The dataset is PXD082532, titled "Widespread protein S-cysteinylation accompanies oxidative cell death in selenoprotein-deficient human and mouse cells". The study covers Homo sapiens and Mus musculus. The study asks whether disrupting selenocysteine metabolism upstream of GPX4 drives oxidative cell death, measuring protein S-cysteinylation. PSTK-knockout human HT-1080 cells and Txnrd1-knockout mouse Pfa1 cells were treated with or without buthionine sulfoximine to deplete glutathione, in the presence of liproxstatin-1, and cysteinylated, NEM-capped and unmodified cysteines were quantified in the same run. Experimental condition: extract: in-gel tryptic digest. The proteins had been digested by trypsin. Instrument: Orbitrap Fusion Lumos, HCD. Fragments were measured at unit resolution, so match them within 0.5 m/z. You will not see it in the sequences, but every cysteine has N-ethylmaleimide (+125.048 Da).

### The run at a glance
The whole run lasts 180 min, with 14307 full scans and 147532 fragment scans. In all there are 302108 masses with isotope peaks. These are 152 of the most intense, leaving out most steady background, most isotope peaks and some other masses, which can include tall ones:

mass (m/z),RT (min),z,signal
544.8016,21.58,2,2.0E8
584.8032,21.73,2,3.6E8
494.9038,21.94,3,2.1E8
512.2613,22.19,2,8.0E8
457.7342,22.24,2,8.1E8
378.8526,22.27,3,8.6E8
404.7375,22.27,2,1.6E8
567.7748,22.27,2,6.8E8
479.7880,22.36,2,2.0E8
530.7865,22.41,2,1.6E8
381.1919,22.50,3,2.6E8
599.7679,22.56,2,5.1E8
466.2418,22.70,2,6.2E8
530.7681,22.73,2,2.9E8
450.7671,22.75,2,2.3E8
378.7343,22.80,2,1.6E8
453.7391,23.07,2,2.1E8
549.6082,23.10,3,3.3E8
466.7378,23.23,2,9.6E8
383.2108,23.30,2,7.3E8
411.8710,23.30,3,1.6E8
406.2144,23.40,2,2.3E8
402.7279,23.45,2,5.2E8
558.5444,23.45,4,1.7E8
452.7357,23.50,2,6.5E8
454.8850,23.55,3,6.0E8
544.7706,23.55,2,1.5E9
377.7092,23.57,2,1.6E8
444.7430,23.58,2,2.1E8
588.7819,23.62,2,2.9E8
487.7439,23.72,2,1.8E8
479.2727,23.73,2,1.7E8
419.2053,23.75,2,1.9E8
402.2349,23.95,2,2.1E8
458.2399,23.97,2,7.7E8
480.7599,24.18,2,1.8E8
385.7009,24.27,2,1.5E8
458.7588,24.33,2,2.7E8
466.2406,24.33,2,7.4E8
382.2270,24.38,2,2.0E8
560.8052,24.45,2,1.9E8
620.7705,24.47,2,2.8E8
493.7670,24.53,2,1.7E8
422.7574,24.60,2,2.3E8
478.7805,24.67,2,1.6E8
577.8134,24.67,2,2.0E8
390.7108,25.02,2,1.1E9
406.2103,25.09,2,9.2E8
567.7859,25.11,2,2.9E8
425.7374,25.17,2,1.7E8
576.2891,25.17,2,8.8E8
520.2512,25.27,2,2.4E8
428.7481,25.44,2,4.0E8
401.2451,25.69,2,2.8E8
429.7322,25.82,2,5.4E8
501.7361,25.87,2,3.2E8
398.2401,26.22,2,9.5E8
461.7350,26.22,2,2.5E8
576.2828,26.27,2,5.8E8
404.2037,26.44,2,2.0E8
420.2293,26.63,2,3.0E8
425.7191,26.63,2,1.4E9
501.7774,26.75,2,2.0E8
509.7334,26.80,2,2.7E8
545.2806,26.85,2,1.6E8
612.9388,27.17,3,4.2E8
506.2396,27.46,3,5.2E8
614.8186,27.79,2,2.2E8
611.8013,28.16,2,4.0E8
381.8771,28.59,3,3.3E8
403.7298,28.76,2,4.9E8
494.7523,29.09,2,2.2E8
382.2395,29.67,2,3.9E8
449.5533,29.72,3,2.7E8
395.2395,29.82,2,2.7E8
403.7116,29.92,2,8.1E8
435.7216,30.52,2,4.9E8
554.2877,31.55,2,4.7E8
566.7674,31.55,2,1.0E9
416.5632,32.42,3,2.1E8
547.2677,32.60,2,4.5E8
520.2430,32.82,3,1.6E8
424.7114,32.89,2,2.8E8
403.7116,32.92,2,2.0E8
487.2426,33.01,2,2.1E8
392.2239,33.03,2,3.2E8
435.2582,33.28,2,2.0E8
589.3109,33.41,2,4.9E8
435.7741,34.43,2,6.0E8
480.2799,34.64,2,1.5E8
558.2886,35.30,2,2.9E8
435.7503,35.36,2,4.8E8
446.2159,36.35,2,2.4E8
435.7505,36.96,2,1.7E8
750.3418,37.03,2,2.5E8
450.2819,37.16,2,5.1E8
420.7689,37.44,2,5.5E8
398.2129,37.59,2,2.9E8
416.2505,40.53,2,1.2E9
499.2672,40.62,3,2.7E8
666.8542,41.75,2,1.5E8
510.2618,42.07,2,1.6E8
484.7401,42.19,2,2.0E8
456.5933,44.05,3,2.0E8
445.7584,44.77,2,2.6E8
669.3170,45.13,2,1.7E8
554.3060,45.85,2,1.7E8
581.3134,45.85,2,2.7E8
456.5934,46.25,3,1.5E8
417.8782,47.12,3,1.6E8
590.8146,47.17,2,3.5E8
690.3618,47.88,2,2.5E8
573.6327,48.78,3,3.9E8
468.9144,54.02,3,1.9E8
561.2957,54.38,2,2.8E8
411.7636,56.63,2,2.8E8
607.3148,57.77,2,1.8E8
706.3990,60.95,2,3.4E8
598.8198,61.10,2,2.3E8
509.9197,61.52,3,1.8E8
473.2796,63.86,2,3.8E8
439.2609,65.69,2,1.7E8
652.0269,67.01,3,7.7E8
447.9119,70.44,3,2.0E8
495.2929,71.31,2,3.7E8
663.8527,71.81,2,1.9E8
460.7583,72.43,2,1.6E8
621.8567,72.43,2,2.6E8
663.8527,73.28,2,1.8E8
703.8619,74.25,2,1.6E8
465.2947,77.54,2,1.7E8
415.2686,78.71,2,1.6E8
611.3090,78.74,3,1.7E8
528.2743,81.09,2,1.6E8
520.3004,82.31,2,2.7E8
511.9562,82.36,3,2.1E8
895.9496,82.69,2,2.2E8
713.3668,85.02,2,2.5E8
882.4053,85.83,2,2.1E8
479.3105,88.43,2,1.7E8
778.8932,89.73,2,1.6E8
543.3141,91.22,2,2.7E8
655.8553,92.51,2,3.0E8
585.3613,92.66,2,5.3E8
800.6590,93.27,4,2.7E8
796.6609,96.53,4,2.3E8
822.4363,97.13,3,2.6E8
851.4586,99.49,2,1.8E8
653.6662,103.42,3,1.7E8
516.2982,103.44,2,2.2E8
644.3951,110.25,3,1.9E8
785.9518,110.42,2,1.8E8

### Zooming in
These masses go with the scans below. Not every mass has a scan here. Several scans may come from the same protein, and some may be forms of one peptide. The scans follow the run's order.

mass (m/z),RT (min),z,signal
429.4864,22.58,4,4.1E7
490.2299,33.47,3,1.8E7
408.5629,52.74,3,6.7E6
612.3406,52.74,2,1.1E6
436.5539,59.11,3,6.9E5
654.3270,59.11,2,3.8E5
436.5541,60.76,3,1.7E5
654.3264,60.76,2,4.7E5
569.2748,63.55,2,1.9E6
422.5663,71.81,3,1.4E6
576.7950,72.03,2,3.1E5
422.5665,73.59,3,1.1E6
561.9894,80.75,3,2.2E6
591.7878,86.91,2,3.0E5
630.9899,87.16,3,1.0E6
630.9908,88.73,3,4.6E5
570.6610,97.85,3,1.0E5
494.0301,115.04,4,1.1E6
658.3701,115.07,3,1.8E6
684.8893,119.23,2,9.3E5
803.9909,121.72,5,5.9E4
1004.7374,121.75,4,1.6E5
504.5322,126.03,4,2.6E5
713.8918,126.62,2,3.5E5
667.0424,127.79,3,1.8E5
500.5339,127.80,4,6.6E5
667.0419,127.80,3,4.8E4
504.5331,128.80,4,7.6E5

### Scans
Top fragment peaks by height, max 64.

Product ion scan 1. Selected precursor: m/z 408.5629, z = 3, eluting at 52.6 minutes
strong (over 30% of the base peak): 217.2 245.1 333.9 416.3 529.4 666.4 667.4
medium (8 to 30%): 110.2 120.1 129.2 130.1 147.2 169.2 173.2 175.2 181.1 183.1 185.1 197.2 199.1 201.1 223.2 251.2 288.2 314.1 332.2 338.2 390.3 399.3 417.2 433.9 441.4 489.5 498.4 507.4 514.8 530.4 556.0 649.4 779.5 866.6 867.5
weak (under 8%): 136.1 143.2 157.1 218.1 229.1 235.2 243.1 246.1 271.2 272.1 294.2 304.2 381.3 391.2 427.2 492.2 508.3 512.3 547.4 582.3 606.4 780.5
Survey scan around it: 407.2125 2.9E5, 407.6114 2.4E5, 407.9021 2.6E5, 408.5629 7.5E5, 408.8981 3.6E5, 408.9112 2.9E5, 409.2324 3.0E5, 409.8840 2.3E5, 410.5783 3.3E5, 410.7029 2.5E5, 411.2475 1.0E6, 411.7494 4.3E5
Plausible peptides:
#1 IDESIHLQLR 99%
Protein: Eukaryotic translation initiation factor 3 subunit L (EIF3L, Q9Y262, Homo sapiens)
Peak assignments:
- imm. H, 110.2
- y(1)-H2O+, 157.1
- y(1)+, 175.2
- a(2)+, 201.1
- y(5)+++ or b(4)++, 223.2
- b(2)+, 229.1
- y(2)+, 288.2
- y(5)++, 333.9
- y(6)-H2O++, 381.3
- y(6)++, 390.3
- y(3)-NH3+, 399.3
- y(3)+, 416.3
- b(4)-H2O+, 427.2
- y(7)++, 433.9
- y(8)++, 498.4
- y(4)-NH3+, 512.3
- y(4)+, 529.4
- y(4)+ iso1, 530.4
- y(9)++, 556.0
- y(5)-NH3+, 649.4
- y(5)+, 666.4
- y(5)+ iso1, 667.4
- y(6)+, 779.5
- y(6)+ iso1, 780.5
- y(7)+, 866.6
- y(7)+ iso1, 867.5

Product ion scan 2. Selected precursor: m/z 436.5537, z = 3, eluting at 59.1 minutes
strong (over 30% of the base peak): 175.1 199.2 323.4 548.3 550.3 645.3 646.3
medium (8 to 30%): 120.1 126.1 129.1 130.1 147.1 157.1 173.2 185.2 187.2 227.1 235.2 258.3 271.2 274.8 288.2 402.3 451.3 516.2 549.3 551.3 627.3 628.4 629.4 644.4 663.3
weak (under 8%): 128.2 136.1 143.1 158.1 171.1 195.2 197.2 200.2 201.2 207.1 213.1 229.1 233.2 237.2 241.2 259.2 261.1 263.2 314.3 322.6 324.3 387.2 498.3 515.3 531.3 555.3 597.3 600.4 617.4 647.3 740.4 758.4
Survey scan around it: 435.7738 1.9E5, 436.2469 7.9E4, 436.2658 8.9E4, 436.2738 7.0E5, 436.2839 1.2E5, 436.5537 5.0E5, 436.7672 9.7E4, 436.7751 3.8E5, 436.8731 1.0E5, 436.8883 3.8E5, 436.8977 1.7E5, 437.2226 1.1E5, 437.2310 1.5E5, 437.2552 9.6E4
Plausible peptides:
#1 (ac)-KSEEEIDFLR 85%
Protein: Eukaryotic translation initiation factor 3 subunit L (EIF3L, Q9Y262, Homo sapiens)
Peak assignments:
- imm. F, 120.1
- a(1)+, 143.1
- y(1)-H2O+, 157.1
- b(1)+, 171.1
- y(1)+, 175.1
- b(2)-NH3+, 241.2
- b(2)+, 258.3
- y(2)-NH3+, 271.2
- y(2)+, 288.2
- b(5)++, 323.4
- b(3)+, 387.2
- b(4)-H2O+, 498.3
- b(4)+, 516.2
- y(4)+, 550.3
- y(4)+ iso1, 551.3
- b(5)-H2O+, 627.3
- b(5)+, 645.3
- b(5)+ iso1, 646.3
- y(5)+, 663.3
- b(6)-H2O+, 740.4
- b(6)+, 758.4

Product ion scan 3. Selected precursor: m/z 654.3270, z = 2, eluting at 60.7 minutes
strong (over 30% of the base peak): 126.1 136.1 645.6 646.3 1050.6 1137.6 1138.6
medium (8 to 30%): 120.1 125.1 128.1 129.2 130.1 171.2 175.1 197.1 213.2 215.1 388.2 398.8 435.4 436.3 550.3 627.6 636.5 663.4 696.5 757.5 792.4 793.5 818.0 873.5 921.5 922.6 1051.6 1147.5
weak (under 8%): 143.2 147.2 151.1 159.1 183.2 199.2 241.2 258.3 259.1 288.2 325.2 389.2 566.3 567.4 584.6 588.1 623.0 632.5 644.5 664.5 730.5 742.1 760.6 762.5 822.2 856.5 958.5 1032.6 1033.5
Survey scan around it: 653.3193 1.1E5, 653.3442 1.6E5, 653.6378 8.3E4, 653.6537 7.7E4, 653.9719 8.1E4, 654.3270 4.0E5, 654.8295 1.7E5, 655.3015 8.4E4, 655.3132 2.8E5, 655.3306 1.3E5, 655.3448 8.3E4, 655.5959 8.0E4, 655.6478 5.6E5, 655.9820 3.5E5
Same neutral mass as scan 2, at another charge, but 2 min later. Recurring here: that scan's b(1)+, b(2)+, y(1)+, y(2)+, y(4)+ and y(5)+.
Plausible peptides:
#1 (ac)-KSEEEIDFLR 90%
Protein: Eukaryotic translation initiation factor 3 subunit L (EIF3L, Q9Y262, Homo sapiens)
Peak assignments:
- imm. F, 120.1
- a(1)+, 143.2
- b(1)+, 171.2
- y(1)+, 175.1
- b(2)-NH3+, 241.2
- b(2)+, 258.3
- y(2)+, 288.2
- y(3)+, 435.4
- y(4)+, 550.3
- prec-H2O++, 645.6
- y(5)+, 663.4
- y(5)+ iso1, 664.5
- y(6)+, 792.4
- y(6)+ iso1, 793.5
- b(7)-NH3+, 856.5
- b(7)+, 873.5
- y(7)+, 921.5
- y(7)+ iso1, 922.6
- y(8)-H2O+, 1032.6
- y(8)-NH3+, 1033.5
- y(8)+, 1050.6
- y(8)+ iso1, 1051.6
- y(9)+, 1137.6
- y(9)+ iso1, 1138.6

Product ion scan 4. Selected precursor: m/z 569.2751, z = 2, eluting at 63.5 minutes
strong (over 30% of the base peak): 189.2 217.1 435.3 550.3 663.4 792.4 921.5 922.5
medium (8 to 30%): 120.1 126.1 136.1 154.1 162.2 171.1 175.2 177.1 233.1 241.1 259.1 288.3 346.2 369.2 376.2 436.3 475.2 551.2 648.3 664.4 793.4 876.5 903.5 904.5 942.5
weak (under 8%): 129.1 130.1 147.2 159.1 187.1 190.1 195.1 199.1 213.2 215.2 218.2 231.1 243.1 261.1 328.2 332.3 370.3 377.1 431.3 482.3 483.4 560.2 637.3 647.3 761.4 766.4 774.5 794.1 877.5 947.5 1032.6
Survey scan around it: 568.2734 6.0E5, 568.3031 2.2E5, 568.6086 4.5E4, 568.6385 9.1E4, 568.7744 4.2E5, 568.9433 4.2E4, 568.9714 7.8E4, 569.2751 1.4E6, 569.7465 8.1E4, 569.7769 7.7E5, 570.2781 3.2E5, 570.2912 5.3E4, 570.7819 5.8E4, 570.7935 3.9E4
Against scan 2, this peptide measures about 170.10 Da lighter. Shared peaks include scan 2's y(1)+, y(2)+, y(4)+ and y(5)+. Moved by the same mass: that scan's b(3)+ to 217.1 (b(2)+ here), b(4)+ to 346.2 (b(3)+ here), b(5)+ to 475.2 (b(4)+ here).
Plausible peptides:
#1 SEEEIDFLR 99%
Protein: Eukaryotic translation initiation factor 3 subunit L (EIF3L, Q9Y262, Homo sapiens)
Peak assignments:
- imm. F, 120.1
- y(1)+, 175.2
- a(2)+, 189.2
- b(2)-H2O+, 199.1
- b(2)+, 217.1
- y(2)+, 288.3
- b(3)-H2O+, 328.2
- y(5)++, 332.3
- b(3)+, 346.2
- y(3)+, 435.3
- y(3)+ iso1, 436.3
- b(4)+, 475.2
- y(4)+, 550.3
- y(4)+ iso1, 551.2
- y(5)+, 663.4
- y(5)+ iso1, 664.4
- y(6)-H2O+, 774.5
- y(6)+, 792.4
- y(6)+ iso1, 793.4
- y(7)-H2O+, 903.5
- y(7)+, 921.5
- y(7)+ iso1, 922.5
- y(8)-H2O+, 1032.6

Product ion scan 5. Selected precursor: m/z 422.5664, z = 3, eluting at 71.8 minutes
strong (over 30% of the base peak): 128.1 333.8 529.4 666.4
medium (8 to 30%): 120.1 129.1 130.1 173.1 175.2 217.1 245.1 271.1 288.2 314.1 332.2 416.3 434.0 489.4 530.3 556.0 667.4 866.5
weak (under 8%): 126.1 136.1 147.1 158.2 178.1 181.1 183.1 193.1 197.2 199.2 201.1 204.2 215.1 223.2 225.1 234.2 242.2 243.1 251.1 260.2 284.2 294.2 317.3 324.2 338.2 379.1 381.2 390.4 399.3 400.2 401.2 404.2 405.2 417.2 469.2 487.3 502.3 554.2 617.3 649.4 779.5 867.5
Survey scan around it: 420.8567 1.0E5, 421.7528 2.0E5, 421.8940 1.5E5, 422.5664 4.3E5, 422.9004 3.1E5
Against scan 1, this peptide measures about 42.01 Da heavier. Recurring here: scan 1's y(4)+, y(5)+, y(5)++, y(6)+, y(6)++, y(7)+, y(7)++ and y(9)++. Moved by the same mass: that scan's b(2)+ to 271.1.
Plausible peptides:
#1 (ac)-IDESIHLQLR 85%
Protein: Eukaryotic translation initiation factor 3 subunit L (EIF3L, Q9Y262, Homo sapiens)
Peak assignments:
- a(1)+, 128.1
- y(1)+, 175.2
- b(2)+, 271.1
- y(2)+, 288.2
- y(5)++, 333.8
- y(6)++, 390.4
- b(3)+, 400.2
- y(3)+, 416.3
- y(3)+ iso1, 417.2
- y(7)++, 434.0
- b(4)-H2O+, 469.2
- b(4)+, 487.3
- y(4)+, 529.4
- y(4)+ iso1, 530.3
- y(9)++, 556.0
- y(5)-NH3+, 649.4
- y(5)+, 666.4
- y(5)+ iso1, 667.4
- y(6)+, 779.5
- y(7)+, 866.5
- y(7)+ iso1, 867.5

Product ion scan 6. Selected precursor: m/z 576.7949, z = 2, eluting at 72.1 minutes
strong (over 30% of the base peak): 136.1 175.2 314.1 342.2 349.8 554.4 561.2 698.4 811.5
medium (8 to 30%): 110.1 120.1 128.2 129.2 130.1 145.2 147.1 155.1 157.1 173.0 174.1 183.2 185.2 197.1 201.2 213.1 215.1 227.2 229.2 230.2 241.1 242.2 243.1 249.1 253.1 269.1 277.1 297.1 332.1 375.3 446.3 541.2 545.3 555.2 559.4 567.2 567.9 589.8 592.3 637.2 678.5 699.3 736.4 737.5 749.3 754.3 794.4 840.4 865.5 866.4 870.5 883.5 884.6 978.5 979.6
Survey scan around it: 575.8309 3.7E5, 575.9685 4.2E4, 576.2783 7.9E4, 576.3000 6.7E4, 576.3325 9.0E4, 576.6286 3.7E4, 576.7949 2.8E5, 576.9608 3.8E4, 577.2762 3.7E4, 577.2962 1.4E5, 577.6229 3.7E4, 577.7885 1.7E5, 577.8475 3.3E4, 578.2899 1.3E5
Plausible peptides:
#1 CLLHDSIAR 99%
Protein: General transcription factor 3C polypeptide 4 (GTF3C4, Q9UKN8, Homo sapiens)
Peak assignments:
- imm. H, 110.1
- y(1)-H2O+, 157.1
- y(1)+, 175.2
- a(1)+, 201.2
- a(2)+, 314.1
- b(2)+, 342.2
- y(6)++, 349.8
- y(4)+, 446.3
- y(5)+, 561.2
- prec-H2O++, 567.9
- b(4)+, 592.3
- y(6)+, 698.4
- y(6)+ iso1, 699.3
- b(6)+, 794.4
- y(7)+, 811.5
- b(8)+, 978.5

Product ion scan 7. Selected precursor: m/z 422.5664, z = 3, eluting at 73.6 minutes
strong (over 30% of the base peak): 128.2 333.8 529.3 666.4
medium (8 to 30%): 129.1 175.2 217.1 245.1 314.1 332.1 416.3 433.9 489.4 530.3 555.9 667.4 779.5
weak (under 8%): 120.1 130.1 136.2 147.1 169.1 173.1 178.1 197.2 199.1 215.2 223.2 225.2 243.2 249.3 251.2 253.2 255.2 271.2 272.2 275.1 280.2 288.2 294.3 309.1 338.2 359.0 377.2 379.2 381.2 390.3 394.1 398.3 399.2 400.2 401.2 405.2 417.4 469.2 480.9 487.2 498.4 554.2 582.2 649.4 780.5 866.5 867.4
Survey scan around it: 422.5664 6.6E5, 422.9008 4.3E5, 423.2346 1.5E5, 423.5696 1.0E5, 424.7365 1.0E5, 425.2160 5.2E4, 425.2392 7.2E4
Same precursor as scan 5, but 2 min later. Shared peaks include scan 5's y(4)+, y(5)+, y(5)++, y(6)+, y(6)++, y(7)+, y(7)++ and y(9)++.
Plausible peptides:
#1 (ac)-IDESIHLQLR 85%
Protein: Eukaryotic translation initiation factor 3 subunit L (EIF3L, Q9Y262, Homo sapiens)
Peak assignments:
- a(1)+, 128.2
- y(1)+, 175.2
- a(2)+, 243.2
- b(2)-H2O+, 253.2
- y(2)+, 288.2
- y(5)++, 333.8
- y(6)++, 390.3
- y(3)-H2O+, 398.3
- y(3)-NH3+, 399.2
- b(3)+, 400.2
- y(3)+, 416.3
- y(3)+ iso1, 417.4
- y(7)++, 433.9
- b(4)-H2O+, 469.2
- b(4)+, 487.2
- y(8)-H2O++, 489.4
- y(8)++, 498.4
- y(4)+, 529.3
- y(4)+ iso1, 530.3
- y(9)++, 555.9
- y(5)+, 666.4
- y(5)+ iso1, 667.4
- y(6)+, 779.5
- y(6)+ iso1, 780.5
- y(7)+, 866.5

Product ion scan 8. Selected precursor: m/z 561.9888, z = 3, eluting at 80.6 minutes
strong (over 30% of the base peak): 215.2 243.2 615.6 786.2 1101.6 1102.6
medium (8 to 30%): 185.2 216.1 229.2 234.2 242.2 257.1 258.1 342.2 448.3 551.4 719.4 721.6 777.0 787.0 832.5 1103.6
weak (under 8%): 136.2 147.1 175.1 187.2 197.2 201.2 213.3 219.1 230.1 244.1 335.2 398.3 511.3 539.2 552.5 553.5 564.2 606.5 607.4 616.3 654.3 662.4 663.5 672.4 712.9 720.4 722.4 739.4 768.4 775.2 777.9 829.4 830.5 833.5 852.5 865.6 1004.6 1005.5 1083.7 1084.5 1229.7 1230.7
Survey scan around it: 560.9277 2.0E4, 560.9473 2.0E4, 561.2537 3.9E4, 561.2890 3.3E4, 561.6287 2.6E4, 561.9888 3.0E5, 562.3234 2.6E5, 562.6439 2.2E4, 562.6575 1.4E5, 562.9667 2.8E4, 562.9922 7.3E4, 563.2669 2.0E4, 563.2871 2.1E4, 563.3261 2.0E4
Plausible peptides:
#1 IEVIKPGDLGVDLTSK 99%
Protein: Electron transfer flavoprotein subunit beta (ETFB, P38117, Homo sapiens)
Peak assignments:
- y(1)+, 147.1
- a(2)+, 215.2
- y(2)+, 234.2
- b(2)+, 243.2
- y(3)+, 335.2
- b(3)+, 342.2
- y(4)+, 448.3
- y(11)++, 551.4
- y(12)++, 615.6
- y(6)+, 662.4
- y(7)+, 719.4
- y(14)++, 721.6
- y(15)-H2O++, 777.0
- y(15)++, 786.2
- y(8)+, 832.5
- y(8)+ iso1, 833.5
- b(8)+, 852.5
- y(10)+, 1004.6
- y(10)+ iso1, 1005.5
- y(11)+, 1101.6
- y(11)+ iso1, 1102.6
- y(12)+, 1229.7
- y(12)+ iso1, 1230.7

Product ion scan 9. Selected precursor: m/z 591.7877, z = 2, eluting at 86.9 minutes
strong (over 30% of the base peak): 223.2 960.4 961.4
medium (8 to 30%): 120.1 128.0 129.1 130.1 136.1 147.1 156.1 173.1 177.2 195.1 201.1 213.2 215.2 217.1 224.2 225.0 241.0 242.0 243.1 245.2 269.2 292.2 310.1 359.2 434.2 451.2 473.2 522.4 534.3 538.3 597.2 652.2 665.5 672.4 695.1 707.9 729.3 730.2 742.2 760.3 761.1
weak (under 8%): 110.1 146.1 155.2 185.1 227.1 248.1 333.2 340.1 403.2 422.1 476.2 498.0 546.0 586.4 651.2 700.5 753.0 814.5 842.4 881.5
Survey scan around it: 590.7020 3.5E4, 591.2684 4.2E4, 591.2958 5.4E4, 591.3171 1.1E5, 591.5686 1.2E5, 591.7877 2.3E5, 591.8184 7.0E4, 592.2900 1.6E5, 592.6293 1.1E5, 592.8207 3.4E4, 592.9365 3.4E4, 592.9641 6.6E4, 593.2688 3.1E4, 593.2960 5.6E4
Plausible peptides: unknown

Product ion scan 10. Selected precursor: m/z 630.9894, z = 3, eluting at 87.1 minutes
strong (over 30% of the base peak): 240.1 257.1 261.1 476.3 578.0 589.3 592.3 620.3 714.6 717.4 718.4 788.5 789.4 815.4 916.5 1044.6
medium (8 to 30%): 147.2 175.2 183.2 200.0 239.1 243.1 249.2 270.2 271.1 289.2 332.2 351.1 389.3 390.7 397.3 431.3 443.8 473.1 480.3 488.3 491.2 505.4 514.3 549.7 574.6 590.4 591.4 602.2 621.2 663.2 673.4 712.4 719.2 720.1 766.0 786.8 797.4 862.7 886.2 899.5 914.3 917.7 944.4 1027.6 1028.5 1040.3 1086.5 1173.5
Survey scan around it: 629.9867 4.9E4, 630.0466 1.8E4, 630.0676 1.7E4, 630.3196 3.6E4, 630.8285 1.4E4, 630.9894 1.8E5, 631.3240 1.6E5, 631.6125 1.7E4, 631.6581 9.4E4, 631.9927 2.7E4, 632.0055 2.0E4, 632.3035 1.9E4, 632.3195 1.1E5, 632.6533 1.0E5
Plausible peptides:
#1 (ac)-VFSDEVQQQAQLSTIR 80%
Protein: Eukaryotic translation initiation factor 3 subunit L (EIF3L, Q9Y262, Homo sapiens), if the peptide is right
Peak assignments:
- y(1)+, 175.2
- a(2)+, 261.1
- y(2)-H2O+, 270.2
- b(2)+, 289.2
- y(3)+, 389.3
- y(4)+, 476.3
- b(8)++, 488.3
- b(4)+, 491.2
- y(5)+, 589.3
- y(5)+ iso1, 590.4
- a(5)+, 592.3
- b(5)-H2O+, 602.2
- b(5)+, 620.3
- b(5)+ iso1, 621.2
- y(6)+, 717.4
- y(6)+ iso1, 718.4
- y(7)+, 788.5
- y(7)+ iso1, 789.4
- y(8)-NH3+, 899.5
- y(8)+, 916.5
- y(8)+ iso1, 917.7
- y(9)-NH3+, 1027.6
- y(9)-NH3+ iso1, 1028.5
- y(9)+, 1044.6

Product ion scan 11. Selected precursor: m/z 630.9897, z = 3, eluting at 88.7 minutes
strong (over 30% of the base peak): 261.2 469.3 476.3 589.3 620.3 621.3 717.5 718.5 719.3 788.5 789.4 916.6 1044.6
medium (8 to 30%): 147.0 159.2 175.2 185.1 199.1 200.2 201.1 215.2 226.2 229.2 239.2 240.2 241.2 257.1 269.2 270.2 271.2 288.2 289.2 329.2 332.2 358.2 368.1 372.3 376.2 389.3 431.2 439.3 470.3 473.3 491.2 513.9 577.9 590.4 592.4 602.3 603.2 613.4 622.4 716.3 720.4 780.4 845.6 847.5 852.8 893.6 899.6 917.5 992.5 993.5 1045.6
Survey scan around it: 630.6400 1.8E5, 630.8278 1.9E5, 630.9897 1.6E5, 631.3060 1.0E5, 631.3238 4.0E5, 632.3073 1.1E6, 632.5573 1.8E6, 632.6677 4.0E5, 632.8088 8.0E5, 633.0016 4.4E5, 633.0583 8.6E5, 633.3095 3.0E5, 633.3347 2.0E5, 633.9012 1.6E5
Plausible peptides:
#1 (ac)-VFSDEVQQQAQLSTIR 85%
Protein: Eukaryotic translation initiation factor 3 subunit L (EIF3L, Q9Y262, Homo sapiens)
Peak assignments:
- y(1)+, 175.2
- a(2)+, 261.2
- b(2)-H2O+ or y(2)-NH3+, 271.2
- y(2)+, 288.2
- b(2)+, 289.2
- b(3)-H2O+, 358.2
- b(3)+, 376.2
- y(3)+, 389.3
- b(4)-H2O+, 473.3
- y(4)+, 476.3
- b(4)+, 491.2
- y(5)+, 589.3
- y(5)+ iso1, 590.4
- b(5)-H2O+, 602.3
- b(5)+, 620.3
- b(5)+ iso1, 621.3
- y(6)+, 717.5
- y(6)+ iso1, 718.5
- y(7)+, 788.5
- y(7)+ iso1, 789.4
- b(7)+, 847.5
- y(8)+, 916.6
- y(8)+ iso1, 917.5
- y(9)+, 1044.6
- y(9)+ iso1, 1045.6

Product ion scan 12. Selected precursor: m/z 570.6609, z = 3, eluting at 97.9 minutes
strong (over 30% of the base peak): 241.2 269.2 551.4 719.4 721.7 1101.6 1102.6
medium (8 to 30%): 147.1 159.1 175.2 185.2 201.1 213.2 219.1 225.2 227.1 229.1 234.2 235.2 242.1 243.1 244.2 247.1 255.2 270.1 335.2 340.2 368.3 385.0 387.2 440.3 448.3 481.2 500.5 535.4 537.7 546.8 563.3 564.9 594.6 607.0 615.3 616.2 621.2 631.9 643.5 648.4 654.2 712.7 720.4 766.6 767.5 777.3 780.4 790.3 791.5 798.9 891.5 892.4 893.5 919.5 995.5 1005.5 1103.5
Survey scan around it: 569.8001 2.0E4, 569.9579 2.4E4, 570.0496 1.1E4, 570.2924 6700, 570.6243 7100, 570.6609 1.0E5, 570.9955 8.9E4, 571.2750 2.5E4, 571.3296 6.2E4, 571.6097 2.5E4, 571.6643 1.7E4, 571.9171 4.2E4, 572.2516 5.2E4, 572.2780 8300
Relative to scan 8, this peptide measures about 26.02 Da heavier. Shared peaks include that scan's y(2)+, y(3)+, y(4)+, y(7)+, y(11)+, y(11)++, y(12)++ and y(14)++. Shifted by that mass: scan 8's b(2)+ to 269.2, b(3)+ to 368.3.
Plausible peptides:
#1 (+26)-IEVIKPGDLGVDLTSK 85%
Protein: Electron transfer flavoprotein subunit beta (ETFB, P38117, Homo sapiens)
Peak assignments:
- y(1)+, 147.1
- y(2)+, 234.2
- a(2)+, 241.2
- b(2)+, 269.2
- y(3)+, 335.2
- a(3)+, 340.2
- b(3)+, 368.3
- y(4)+, 448.3
- b(4)+, 481.2
- y(11)++, 551.4
- y(5)+, 563.3
- prec-H2O+++, 564.9
- y(12)++, 615.3
- b(12)++, 631.9
- y(7)+, 719.4
- y(14)++, 721.7
- y(11)+, 1101.6
- y(11)+ iso1, 1102.6

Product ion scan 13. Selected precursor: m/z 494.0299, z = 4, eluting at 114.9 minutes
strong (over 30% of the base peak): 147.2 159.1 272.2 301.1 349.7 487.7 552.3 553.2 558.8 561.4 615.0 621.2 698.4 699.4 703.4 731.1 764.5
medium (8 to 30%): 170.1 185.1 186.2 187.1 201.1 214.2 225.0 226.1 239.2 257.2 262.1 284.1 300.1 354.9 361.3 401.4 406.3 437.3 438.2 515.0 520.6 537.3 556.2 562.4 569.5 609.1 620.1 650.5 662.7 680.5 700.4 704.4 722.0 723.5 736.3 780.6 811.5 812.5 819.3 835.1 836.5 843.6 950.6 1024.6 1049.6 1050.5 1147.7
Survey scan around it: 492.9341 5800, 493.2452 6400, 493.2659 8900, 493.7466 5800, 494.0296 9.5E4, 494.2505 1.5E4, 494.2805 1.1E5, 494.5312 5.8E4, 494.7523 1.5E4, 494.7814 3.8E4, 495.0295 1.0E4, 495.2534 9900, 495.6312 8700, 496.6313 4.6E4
Plausible peptides:
#1 IWNVHSVLNVLHSLVDK 99%
Protein: Eukaryotic translation initiation factor 3 subunit L (EIF3L, Q9Y262, Homo sapiens)
Peak assignments:
- y(1)+, 147.2
- imm. W, 159.1
- y(2)+, 262.1
- a(2)+, 272.2
- b(2)+, 300.1
- y(6)++, 349.7
- y(3)+, 361.3
- y(7)++, 406.3
- y(13)+++, 487.7
- y(15)+++, 558.8
- y(5)+, 561.4
- y(5)+ iso1, 562.4
- y(10)++, 569.5
- y(16)+++, 621.2
- b(5)+, 650.5
- y(12)++, 662.7
- y(6)+, 698.4
- y(6)+ iso1, 699.4
- y(13)++, 731.1
- y(14)++, 780.6
- y(7)+, 811.5
- b(7)+, 836.5
- y(9)+, 1024.6

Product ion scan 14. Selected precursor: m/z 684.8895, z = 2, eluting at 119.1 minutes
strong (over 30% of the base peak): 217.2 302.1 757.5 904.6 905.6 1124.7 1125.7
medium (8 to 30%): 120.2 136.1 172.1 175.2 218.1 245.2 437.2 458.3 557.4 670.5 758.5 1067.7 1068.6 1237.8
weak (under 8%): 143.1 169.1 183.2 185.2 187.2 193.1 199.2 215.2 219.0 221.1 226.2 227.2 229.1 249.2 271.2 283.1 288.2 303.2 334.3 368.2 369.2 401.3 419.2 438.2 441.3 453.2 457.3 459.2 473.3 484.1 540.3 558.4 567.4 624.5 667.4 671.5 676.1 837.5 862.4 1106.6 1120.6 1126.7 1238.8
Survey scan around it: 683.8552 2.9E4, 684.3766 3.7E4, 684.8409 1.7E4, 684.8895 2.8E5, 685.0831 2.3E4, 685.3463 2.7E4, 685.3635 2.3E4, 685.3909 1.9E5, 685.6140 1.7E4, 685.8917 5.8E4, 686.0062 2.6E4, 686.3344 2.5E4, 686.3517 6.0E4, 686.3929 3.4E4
Plausible peptides:
#1 MLGYFSLVGLLR 99%
Protein: Eukaryotic translation initiation factor 3 subunit L (EIF3L, Q9Y262, Homo sapiens)
Peak assignments:
- imm. F, 120.2
- imm. Y, 136.1
- y(1)+, 175.2
- a(2)+, 217.2
- b(2)-H2O+, 227.2
- b(2)+, 245.2
- y(2)-NH3+, 271.2
- y(2)+, 288.2
- b(3)+, 302.1
- y(3)+, 401.3
- a(4)+, 437.2
- y(4)-NH3+, 441.3
- y(4)+, 458.3
- y(4)+ iso1, 459.2
- y(5)-NH3+, 540.3
- y(5)+, 557.4
- y(5)+ iso1, 558.4
- y(6)+, 670.5
- y(6)+ iso1, 671.5
- prec-H2O++, 676.1
- y(7)+, 757.5
- y(7)+ iso1, 758.5
- y(8)+, 904.6
- y(8)+ iso1, 905.6
- y(9)+, 1067.7
- y(9)+ iso1, 1068.6
- y(10)-H2O+, 1106.6
- y(10)+, 1124.7
- y(10)+ iso1, 1125.7
- y(11)+, 1237.8
- y(11)+ iso1, 1238.8

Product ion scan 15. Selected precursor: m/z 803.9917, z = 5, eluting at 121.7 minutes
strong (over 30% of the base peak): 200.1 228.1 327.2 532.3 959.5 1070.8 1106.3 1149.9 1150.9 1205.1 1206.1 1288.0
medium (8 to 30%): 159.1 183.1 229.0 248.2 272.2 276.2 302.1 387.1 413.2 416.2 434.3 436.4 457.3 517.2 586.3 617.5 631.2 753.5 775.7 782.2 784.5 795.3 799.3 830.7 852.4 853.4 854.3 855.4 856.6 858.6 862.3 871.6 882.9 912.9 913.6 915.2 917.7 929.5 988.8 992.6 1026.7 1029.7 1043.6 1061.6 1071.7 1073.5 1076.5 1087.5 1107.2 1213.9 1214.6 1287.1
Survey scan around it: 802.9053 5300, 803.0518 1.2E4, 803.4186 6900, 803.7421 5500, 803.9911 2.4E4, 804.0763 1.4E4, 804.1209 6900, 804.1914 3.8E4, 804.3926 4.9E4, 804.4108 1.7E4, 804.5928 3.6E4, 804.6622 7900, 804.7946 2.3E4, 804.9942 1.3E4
Plausible peptides:
#1 NLVWTSGISALDGEFQSASEVDFYIDKDMIHIADTK 99%
Protein: Eukaryotic translation initiation factor 3 subunit L (EIF3L, Q9Y262, Homo sapiens)
Peak assignments:
- imm. W, 159.1
- a(2)+, 200.1
- b(2)+, 228.1
- y(2)+, 248.2
- b(3)+, 327.2
- y(4)-H2O+, 416.2
- y(4)+, 434.3
- y(10)++ or a(5)+, 586.3
- y(13)++, 782.2
- y(22)+++, 858.6
- b(8)+, 871.6
- b(10)+, 1029.7
- y(9)+, 1043.6
- y(18)++, 1070.8
- y(19)++, 1106.3
- y(20)++, 1149.9
- y(21)++, 1213.9
- y(22)++, 1287.1

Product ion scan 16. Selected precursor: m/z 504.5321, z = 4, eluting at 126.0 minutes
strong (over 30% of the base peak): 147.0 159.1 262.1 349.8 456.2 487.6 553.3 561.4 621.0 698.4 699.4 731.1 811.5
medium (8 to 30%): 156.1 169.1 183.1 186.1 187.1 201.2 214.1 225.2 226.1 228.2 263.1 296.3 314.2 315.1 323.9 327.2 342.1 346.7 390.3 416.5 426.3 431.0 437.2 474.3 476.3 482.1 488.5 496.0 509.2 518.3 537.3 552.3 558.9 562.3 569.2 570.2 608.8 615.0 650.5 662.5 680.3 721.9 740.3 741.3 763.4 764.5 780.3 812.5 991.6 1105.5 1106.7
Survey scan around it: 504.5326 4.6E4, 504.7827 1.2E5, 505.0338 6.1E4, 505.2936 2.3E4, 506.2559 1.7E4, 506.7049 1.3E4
Against scan 13, the neutral mass is about 42.01 Da heavier. The peaks in common include that scan's y(6)+, y(6)++, y(7)+, y(12)++, y(13)++, y(14)++, y(15)+++ and y(16)+++. Shifted by that mass: that scan's b(2)+ to 342.1.
Plausible peptides:
#1 (ac)-IWNVHSVLNVLHSLVDK 85%
Protein: Eukaryotic translation initiation factor 3 subunit L (EIF3L, Q9Y262, Homo sapiens)
Peak assignments:
- y(1)+, 147.0
- b(1)+, 156.1
- imm. W, 159.1
- y(2)+, 262.1
- a(2)+, 314.2
- b(2)+, 342.1
- b(5)++, 346.7
- y(6)++, 349.8
- b(6)++, 390.3
- b(3)+ or y(8)++, 456.2
- y(4)+, 474.3
- y(13)+++ or b(8)-H2O++, 487.6
- b(4)-H2O+, 537.3
- b(9)++, 553.3
- y(15)+++, 558.9
- y(5)+, 561.4
- y(5)+ iso1, 562.3
- y(16)+++, 621.0
- b(11)-H2O++, 650.5
- y(12)++, 662.5
- y(6)-H2O+, 680.3
- y(6)+, 698.4
- y(6)+ iso1, 699.4
- y(13)++, 731.1
- y(14)++, 780.3
- y(7)+, 811.5
- y(7)+ iso1, 812.5
- b(8)+, 991.6
- b(9)+, 1105.5

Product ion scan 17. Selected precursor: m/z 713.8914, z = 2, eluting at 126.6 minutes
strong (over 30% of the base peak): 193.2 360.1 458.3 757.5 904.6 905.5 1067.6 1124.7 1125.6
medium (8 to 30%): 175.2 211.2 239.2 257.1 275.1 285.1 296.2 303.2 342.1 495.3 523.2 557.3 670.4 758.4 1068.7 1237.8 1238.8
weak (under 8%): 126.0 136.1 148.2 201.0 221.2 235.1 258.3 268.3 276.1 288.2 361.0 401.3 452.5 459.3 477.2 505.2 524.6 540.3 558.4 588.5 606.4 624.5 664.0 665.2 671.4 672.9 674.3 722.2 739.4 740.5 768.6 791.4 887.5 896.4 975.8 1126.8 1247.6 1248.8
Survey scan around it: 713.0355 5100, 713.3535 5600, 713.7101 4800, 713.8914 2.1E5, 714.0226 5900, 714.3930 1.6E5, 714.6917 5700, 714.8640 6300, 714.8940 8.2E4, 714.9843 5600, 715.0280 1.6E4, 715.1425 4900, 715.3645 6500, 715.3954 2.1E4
Compared with scan 14, this peptide measures about 58.00 Da heavier. The peaks in common include scan 14's y(4)+, y(5)+, y(6)+, y(7)+, y(8)+, y(9)+, y(10)+ and y(11)+. Moved by the same mass: that scan's b(2)+ to 303.2, b(3)+ to 360.1.
Plausible peptides:
#1 (ac)-M(ox)LGYFSLVGLLR 75%
Protein: Eukaryotic translation initiation factor 3 subunit L (EIF3L, Q9Y262, Homo sapiens), if the peptide is right
Peak assignments:
- imm. Y, 136.1
- y(1)+, 175.2
- a(2)+, 275.1
- b(2)-H2O+, 285.1
- y(2)+, 288.2
- b(2)+, 303.2
- b(3)-H2O+, 342.1
- b(3)+, 360.1
- b(3)+ iso1, 361.0
- y(3)+, 401.3
- y(4)+, 458.3
- y(4)+ iso1, 459.3
- a(4)+, 495.3
- b(4)-H2O+, 505.2
- b(4)+, 523.2
- y(5)+, 557.3
- y(5)+ iso1, 558.4
- y(6)+, 670.4
- y(6)+ iso1, 671.4
- y(7)+, 757.5
- y(7)+ iso1, 758.4
- y(8)-NH3+, 887.5
- y(8)+, 904.6
- y(8)+ iso1, 905.5
- y(9)+, 1067.6
- y(9)+ iso1, 1068.7
- y(10)+, 1124.7
- y(10)+ iso1, 1125.6
- y(11)+, 1237.8
- y(11)+ iso1, 1238.8

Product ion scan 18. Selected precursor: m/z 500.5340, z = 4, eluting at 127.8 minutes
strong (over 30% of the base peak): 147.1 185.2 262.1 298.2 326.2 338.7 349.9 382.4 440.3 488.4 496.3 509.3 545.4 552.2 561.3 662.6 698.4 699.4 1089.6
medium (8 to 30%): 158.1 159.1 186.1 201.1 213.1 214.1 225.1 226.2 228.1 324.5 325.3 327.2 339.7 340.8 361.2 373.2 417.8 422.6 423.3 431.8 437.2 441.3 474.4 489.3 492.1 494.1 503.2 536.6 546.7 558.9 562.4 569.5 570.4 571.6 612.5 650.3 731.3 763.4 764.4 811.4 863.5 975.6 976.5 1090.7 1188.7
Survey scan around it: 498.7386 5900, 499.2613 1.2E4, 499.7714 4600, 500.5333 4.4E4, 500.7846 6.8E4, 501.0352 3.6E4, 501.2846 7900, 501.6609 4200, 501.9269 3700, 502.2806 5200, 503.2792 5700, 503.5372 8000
Compared with scan 13, this peptide measures about 26.02 Da heavier. Shared peaks include scan 13's y(5)+, y(6)+, y(6)++, y(7)+, y(10)++, y(12)++, y(13)++ and y(15)+++. Shifted by that mass: that scan's b(2)+ to 326.2.
Plausible peptides:
#1 (+26)-IWNVHSVLNVLHSLVDK 85%
Protein: Eukaryotic translation initiation factor 3 subunit L (EIF3L, Q9Y262, Homo sapiens)
Peak assignments:
- y(1)+, 147.1
- imm. W, 159.1
- y(2)+, 262.1
- a(2)+, 298.2
- b(2)+, 326.2
- b(5)++, 338.7
- y(6)++, 349.9
- y(3)+, 361.2
- b(6)++, 382.4
- b(3)-NH3+, 423.3
- b(7)++, 431.8
- b(3)+, 440.3
- y(4)+, 474.4
- b(8)++, 488.4
- prec-H2O++++, 496.3
- b(13)+++, 509.3
- b(9)++, 545.4
- y(15)+++, 558.9
- y(5)+, 561.3
- y(5)+ iso1, 562.4
- y(10)++, 569.5
- y(12)++, 662.6
- y(6)+, 698.4
- y(6)+ iso1, 699.4
- y(13)++, 731.3
- b(6)+ or b(13)++, 763.4
- y(7)+, 811.4
- b(8)+, 975.6
- b(9)+, 1089.6
- b(9)+ iso1, 1090.7
- b(10)+, 1188.7

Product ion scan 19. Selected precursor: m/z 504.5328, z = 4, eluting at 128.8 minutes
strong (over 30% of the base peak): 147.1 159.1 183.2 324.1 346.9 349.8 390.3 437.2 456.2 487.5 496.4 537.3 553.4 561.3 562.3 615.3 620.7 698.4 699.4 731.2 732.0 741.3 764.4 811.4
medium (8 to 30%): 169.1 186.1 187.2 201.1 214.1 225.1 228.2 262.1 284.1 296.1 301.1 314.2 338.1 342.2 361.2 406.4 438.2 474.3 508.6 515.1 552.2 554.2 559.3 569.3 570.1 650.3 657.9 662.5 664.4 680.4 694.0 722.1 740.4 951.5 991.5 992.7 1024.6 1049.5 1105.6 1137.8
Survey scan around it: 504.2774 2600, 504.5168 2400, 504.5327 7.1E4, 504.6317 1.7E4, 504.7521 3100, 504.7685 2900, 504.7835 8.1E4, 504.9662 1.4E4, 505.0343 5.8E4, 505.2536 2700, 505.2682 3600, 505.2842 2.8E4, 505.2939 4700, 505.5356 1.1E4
The same precursor as scan 16, but 3 min later. Shared peaks include that scan's y(4)+, y(5)+, y(6)+, y(6)++, y(7)+, y(12)++, y(13)++ and y(16)+++.
Plausible peptides:
#1 (ac)-IWNVHSVLNVLHSLVDK 80%
Protein: Eukaryotic translation initiation factor 3 subunit L (EIF3L, Q9Y262, Homo sapiens), if the peptide is right
Peak assignments:
- y(1)+, 147.1
- imm. W, 159.1
- y(2)+, 262.1
- a(2)+, 314.2
- b(2)-H2O+, 324.1
- b(2)+, 342.2
- b(5)++, 346.9
- y(6)++, 349.8
- y(3)+, 361.2
- b(6)++, 390.3
- y(7)++, 406.4
- b(3)+ or y(8)++, 456.2
- y(4)+, 474.3
- b(8)++, 496.4
- b(9)++, 553.4
- y(5)+, 561.3
- y(5)+ iso1, 562.3
- y(10)++, 569.3
- y(16)+++, 620.7
- y(12)++, 662.5
- a(5)+, 664.4
- y(6)-H2O+, 680.4
- y(6)+, 698.4
- y(6)+ iso1, 699.4
- y(13)++, 731.2
- y(7)+, 811.4
- b(8)+, 991.5
- y(9)+, 1024.6
- b(9)+, 1105.6
- y(10)+, 1137.8

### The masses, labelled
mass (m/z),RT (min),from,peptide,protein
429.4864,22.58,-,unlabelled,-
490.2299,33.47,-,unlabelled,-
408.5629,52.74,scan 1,IDESIHLQLR,EIF3L
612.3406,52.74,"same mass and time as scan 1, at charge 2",IDESIHLQLR,EIF3L
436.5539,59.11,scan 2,(ac)-KSEEEIDFLR,EIF3L
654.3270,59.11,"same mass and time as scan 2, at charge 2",(ac)-KSEEEIDFLR,EIF3L
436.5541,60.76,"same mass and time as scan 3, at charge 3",(ac)-KSEEEIDFLR,EIF3L
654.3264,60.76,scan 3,(ac)-KSEEEIDFLR,EIF3L
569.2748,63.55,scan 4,SEEEIDFLR,EIF3L
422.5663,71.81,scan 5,(ac)-IDESIHLQLR,EIF3L
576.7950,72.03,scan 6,CLLHDSIAR,GTF3C4
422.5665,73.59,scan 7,(ac)-IDESIHLQLR,EIF3L
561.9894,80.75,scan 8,IEVIKPGDLGVDLTSK,ETFB
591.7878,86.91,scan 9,unlabelled,-
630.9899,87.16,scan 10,(ac)-VFSDEVQQQAQLSTIR (uncertain),"EIF3L, if the peptide is right"
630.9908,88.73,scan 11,(ac)-VFSDEVQQQAQLSTIR,EIF3L
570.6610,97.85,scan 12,(+26)-IEVIKPGDLGVDLTSK,ETFB
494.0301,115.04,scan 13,IWNVHSVLNVLHSLVDK,EIF3L
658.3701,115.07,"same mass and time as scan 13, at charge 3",IWNVHSVLNVLHSLVDK,EIF3L
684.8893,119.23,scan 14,MLGYFSLVGLLR,EIF3L
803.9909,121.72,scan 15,NLVWTSGISALDGEFQSASEVDFYIDKDMIHIADTK,EIF3L
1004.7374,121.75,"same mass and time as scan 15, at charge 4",NLVWTSGISALDGEFQSASEVDFYIDKDMIHIADTK,EIF3L
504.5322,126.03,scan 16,(ac)-IWNVHSVLNVLHSLVDK,EIF3L
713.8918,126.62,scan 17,(ac)-M(ox)LGYFSLVGLLR (uncertain),"EIF3L, if the peptide is right"
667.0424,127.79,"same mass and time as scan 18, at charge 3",(+26)-IWNVHSVLNVLHSLVDK,EIF3L
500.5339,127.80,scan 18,(+26)-IWNVHSVLNVLHSLVDK,EIF3L
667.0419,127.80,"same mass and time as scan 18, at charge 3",(+26)-IWNVHSVLNVLHSLVDK,EIF3L
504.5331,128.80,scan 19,(ac)-IWNVHSVLNVLHSLVDK (uncertain),"EIF3L, if the peptide is right"

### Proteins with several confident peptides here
- Scans 1, 2, 3, 4, 5, 7, 11, 13, 14, 15, 16 and 18: 7 peptides of Eukaryotic translation initiation factor 3 subunit L (EIF3L, Q9Y262, Homo sapiens). These scans cover residues 207-216, 221-237, 268-279, 382-391, 446-461 and 499-534 of its 564 residues. Scans 10, 17 and 19 may belong here too.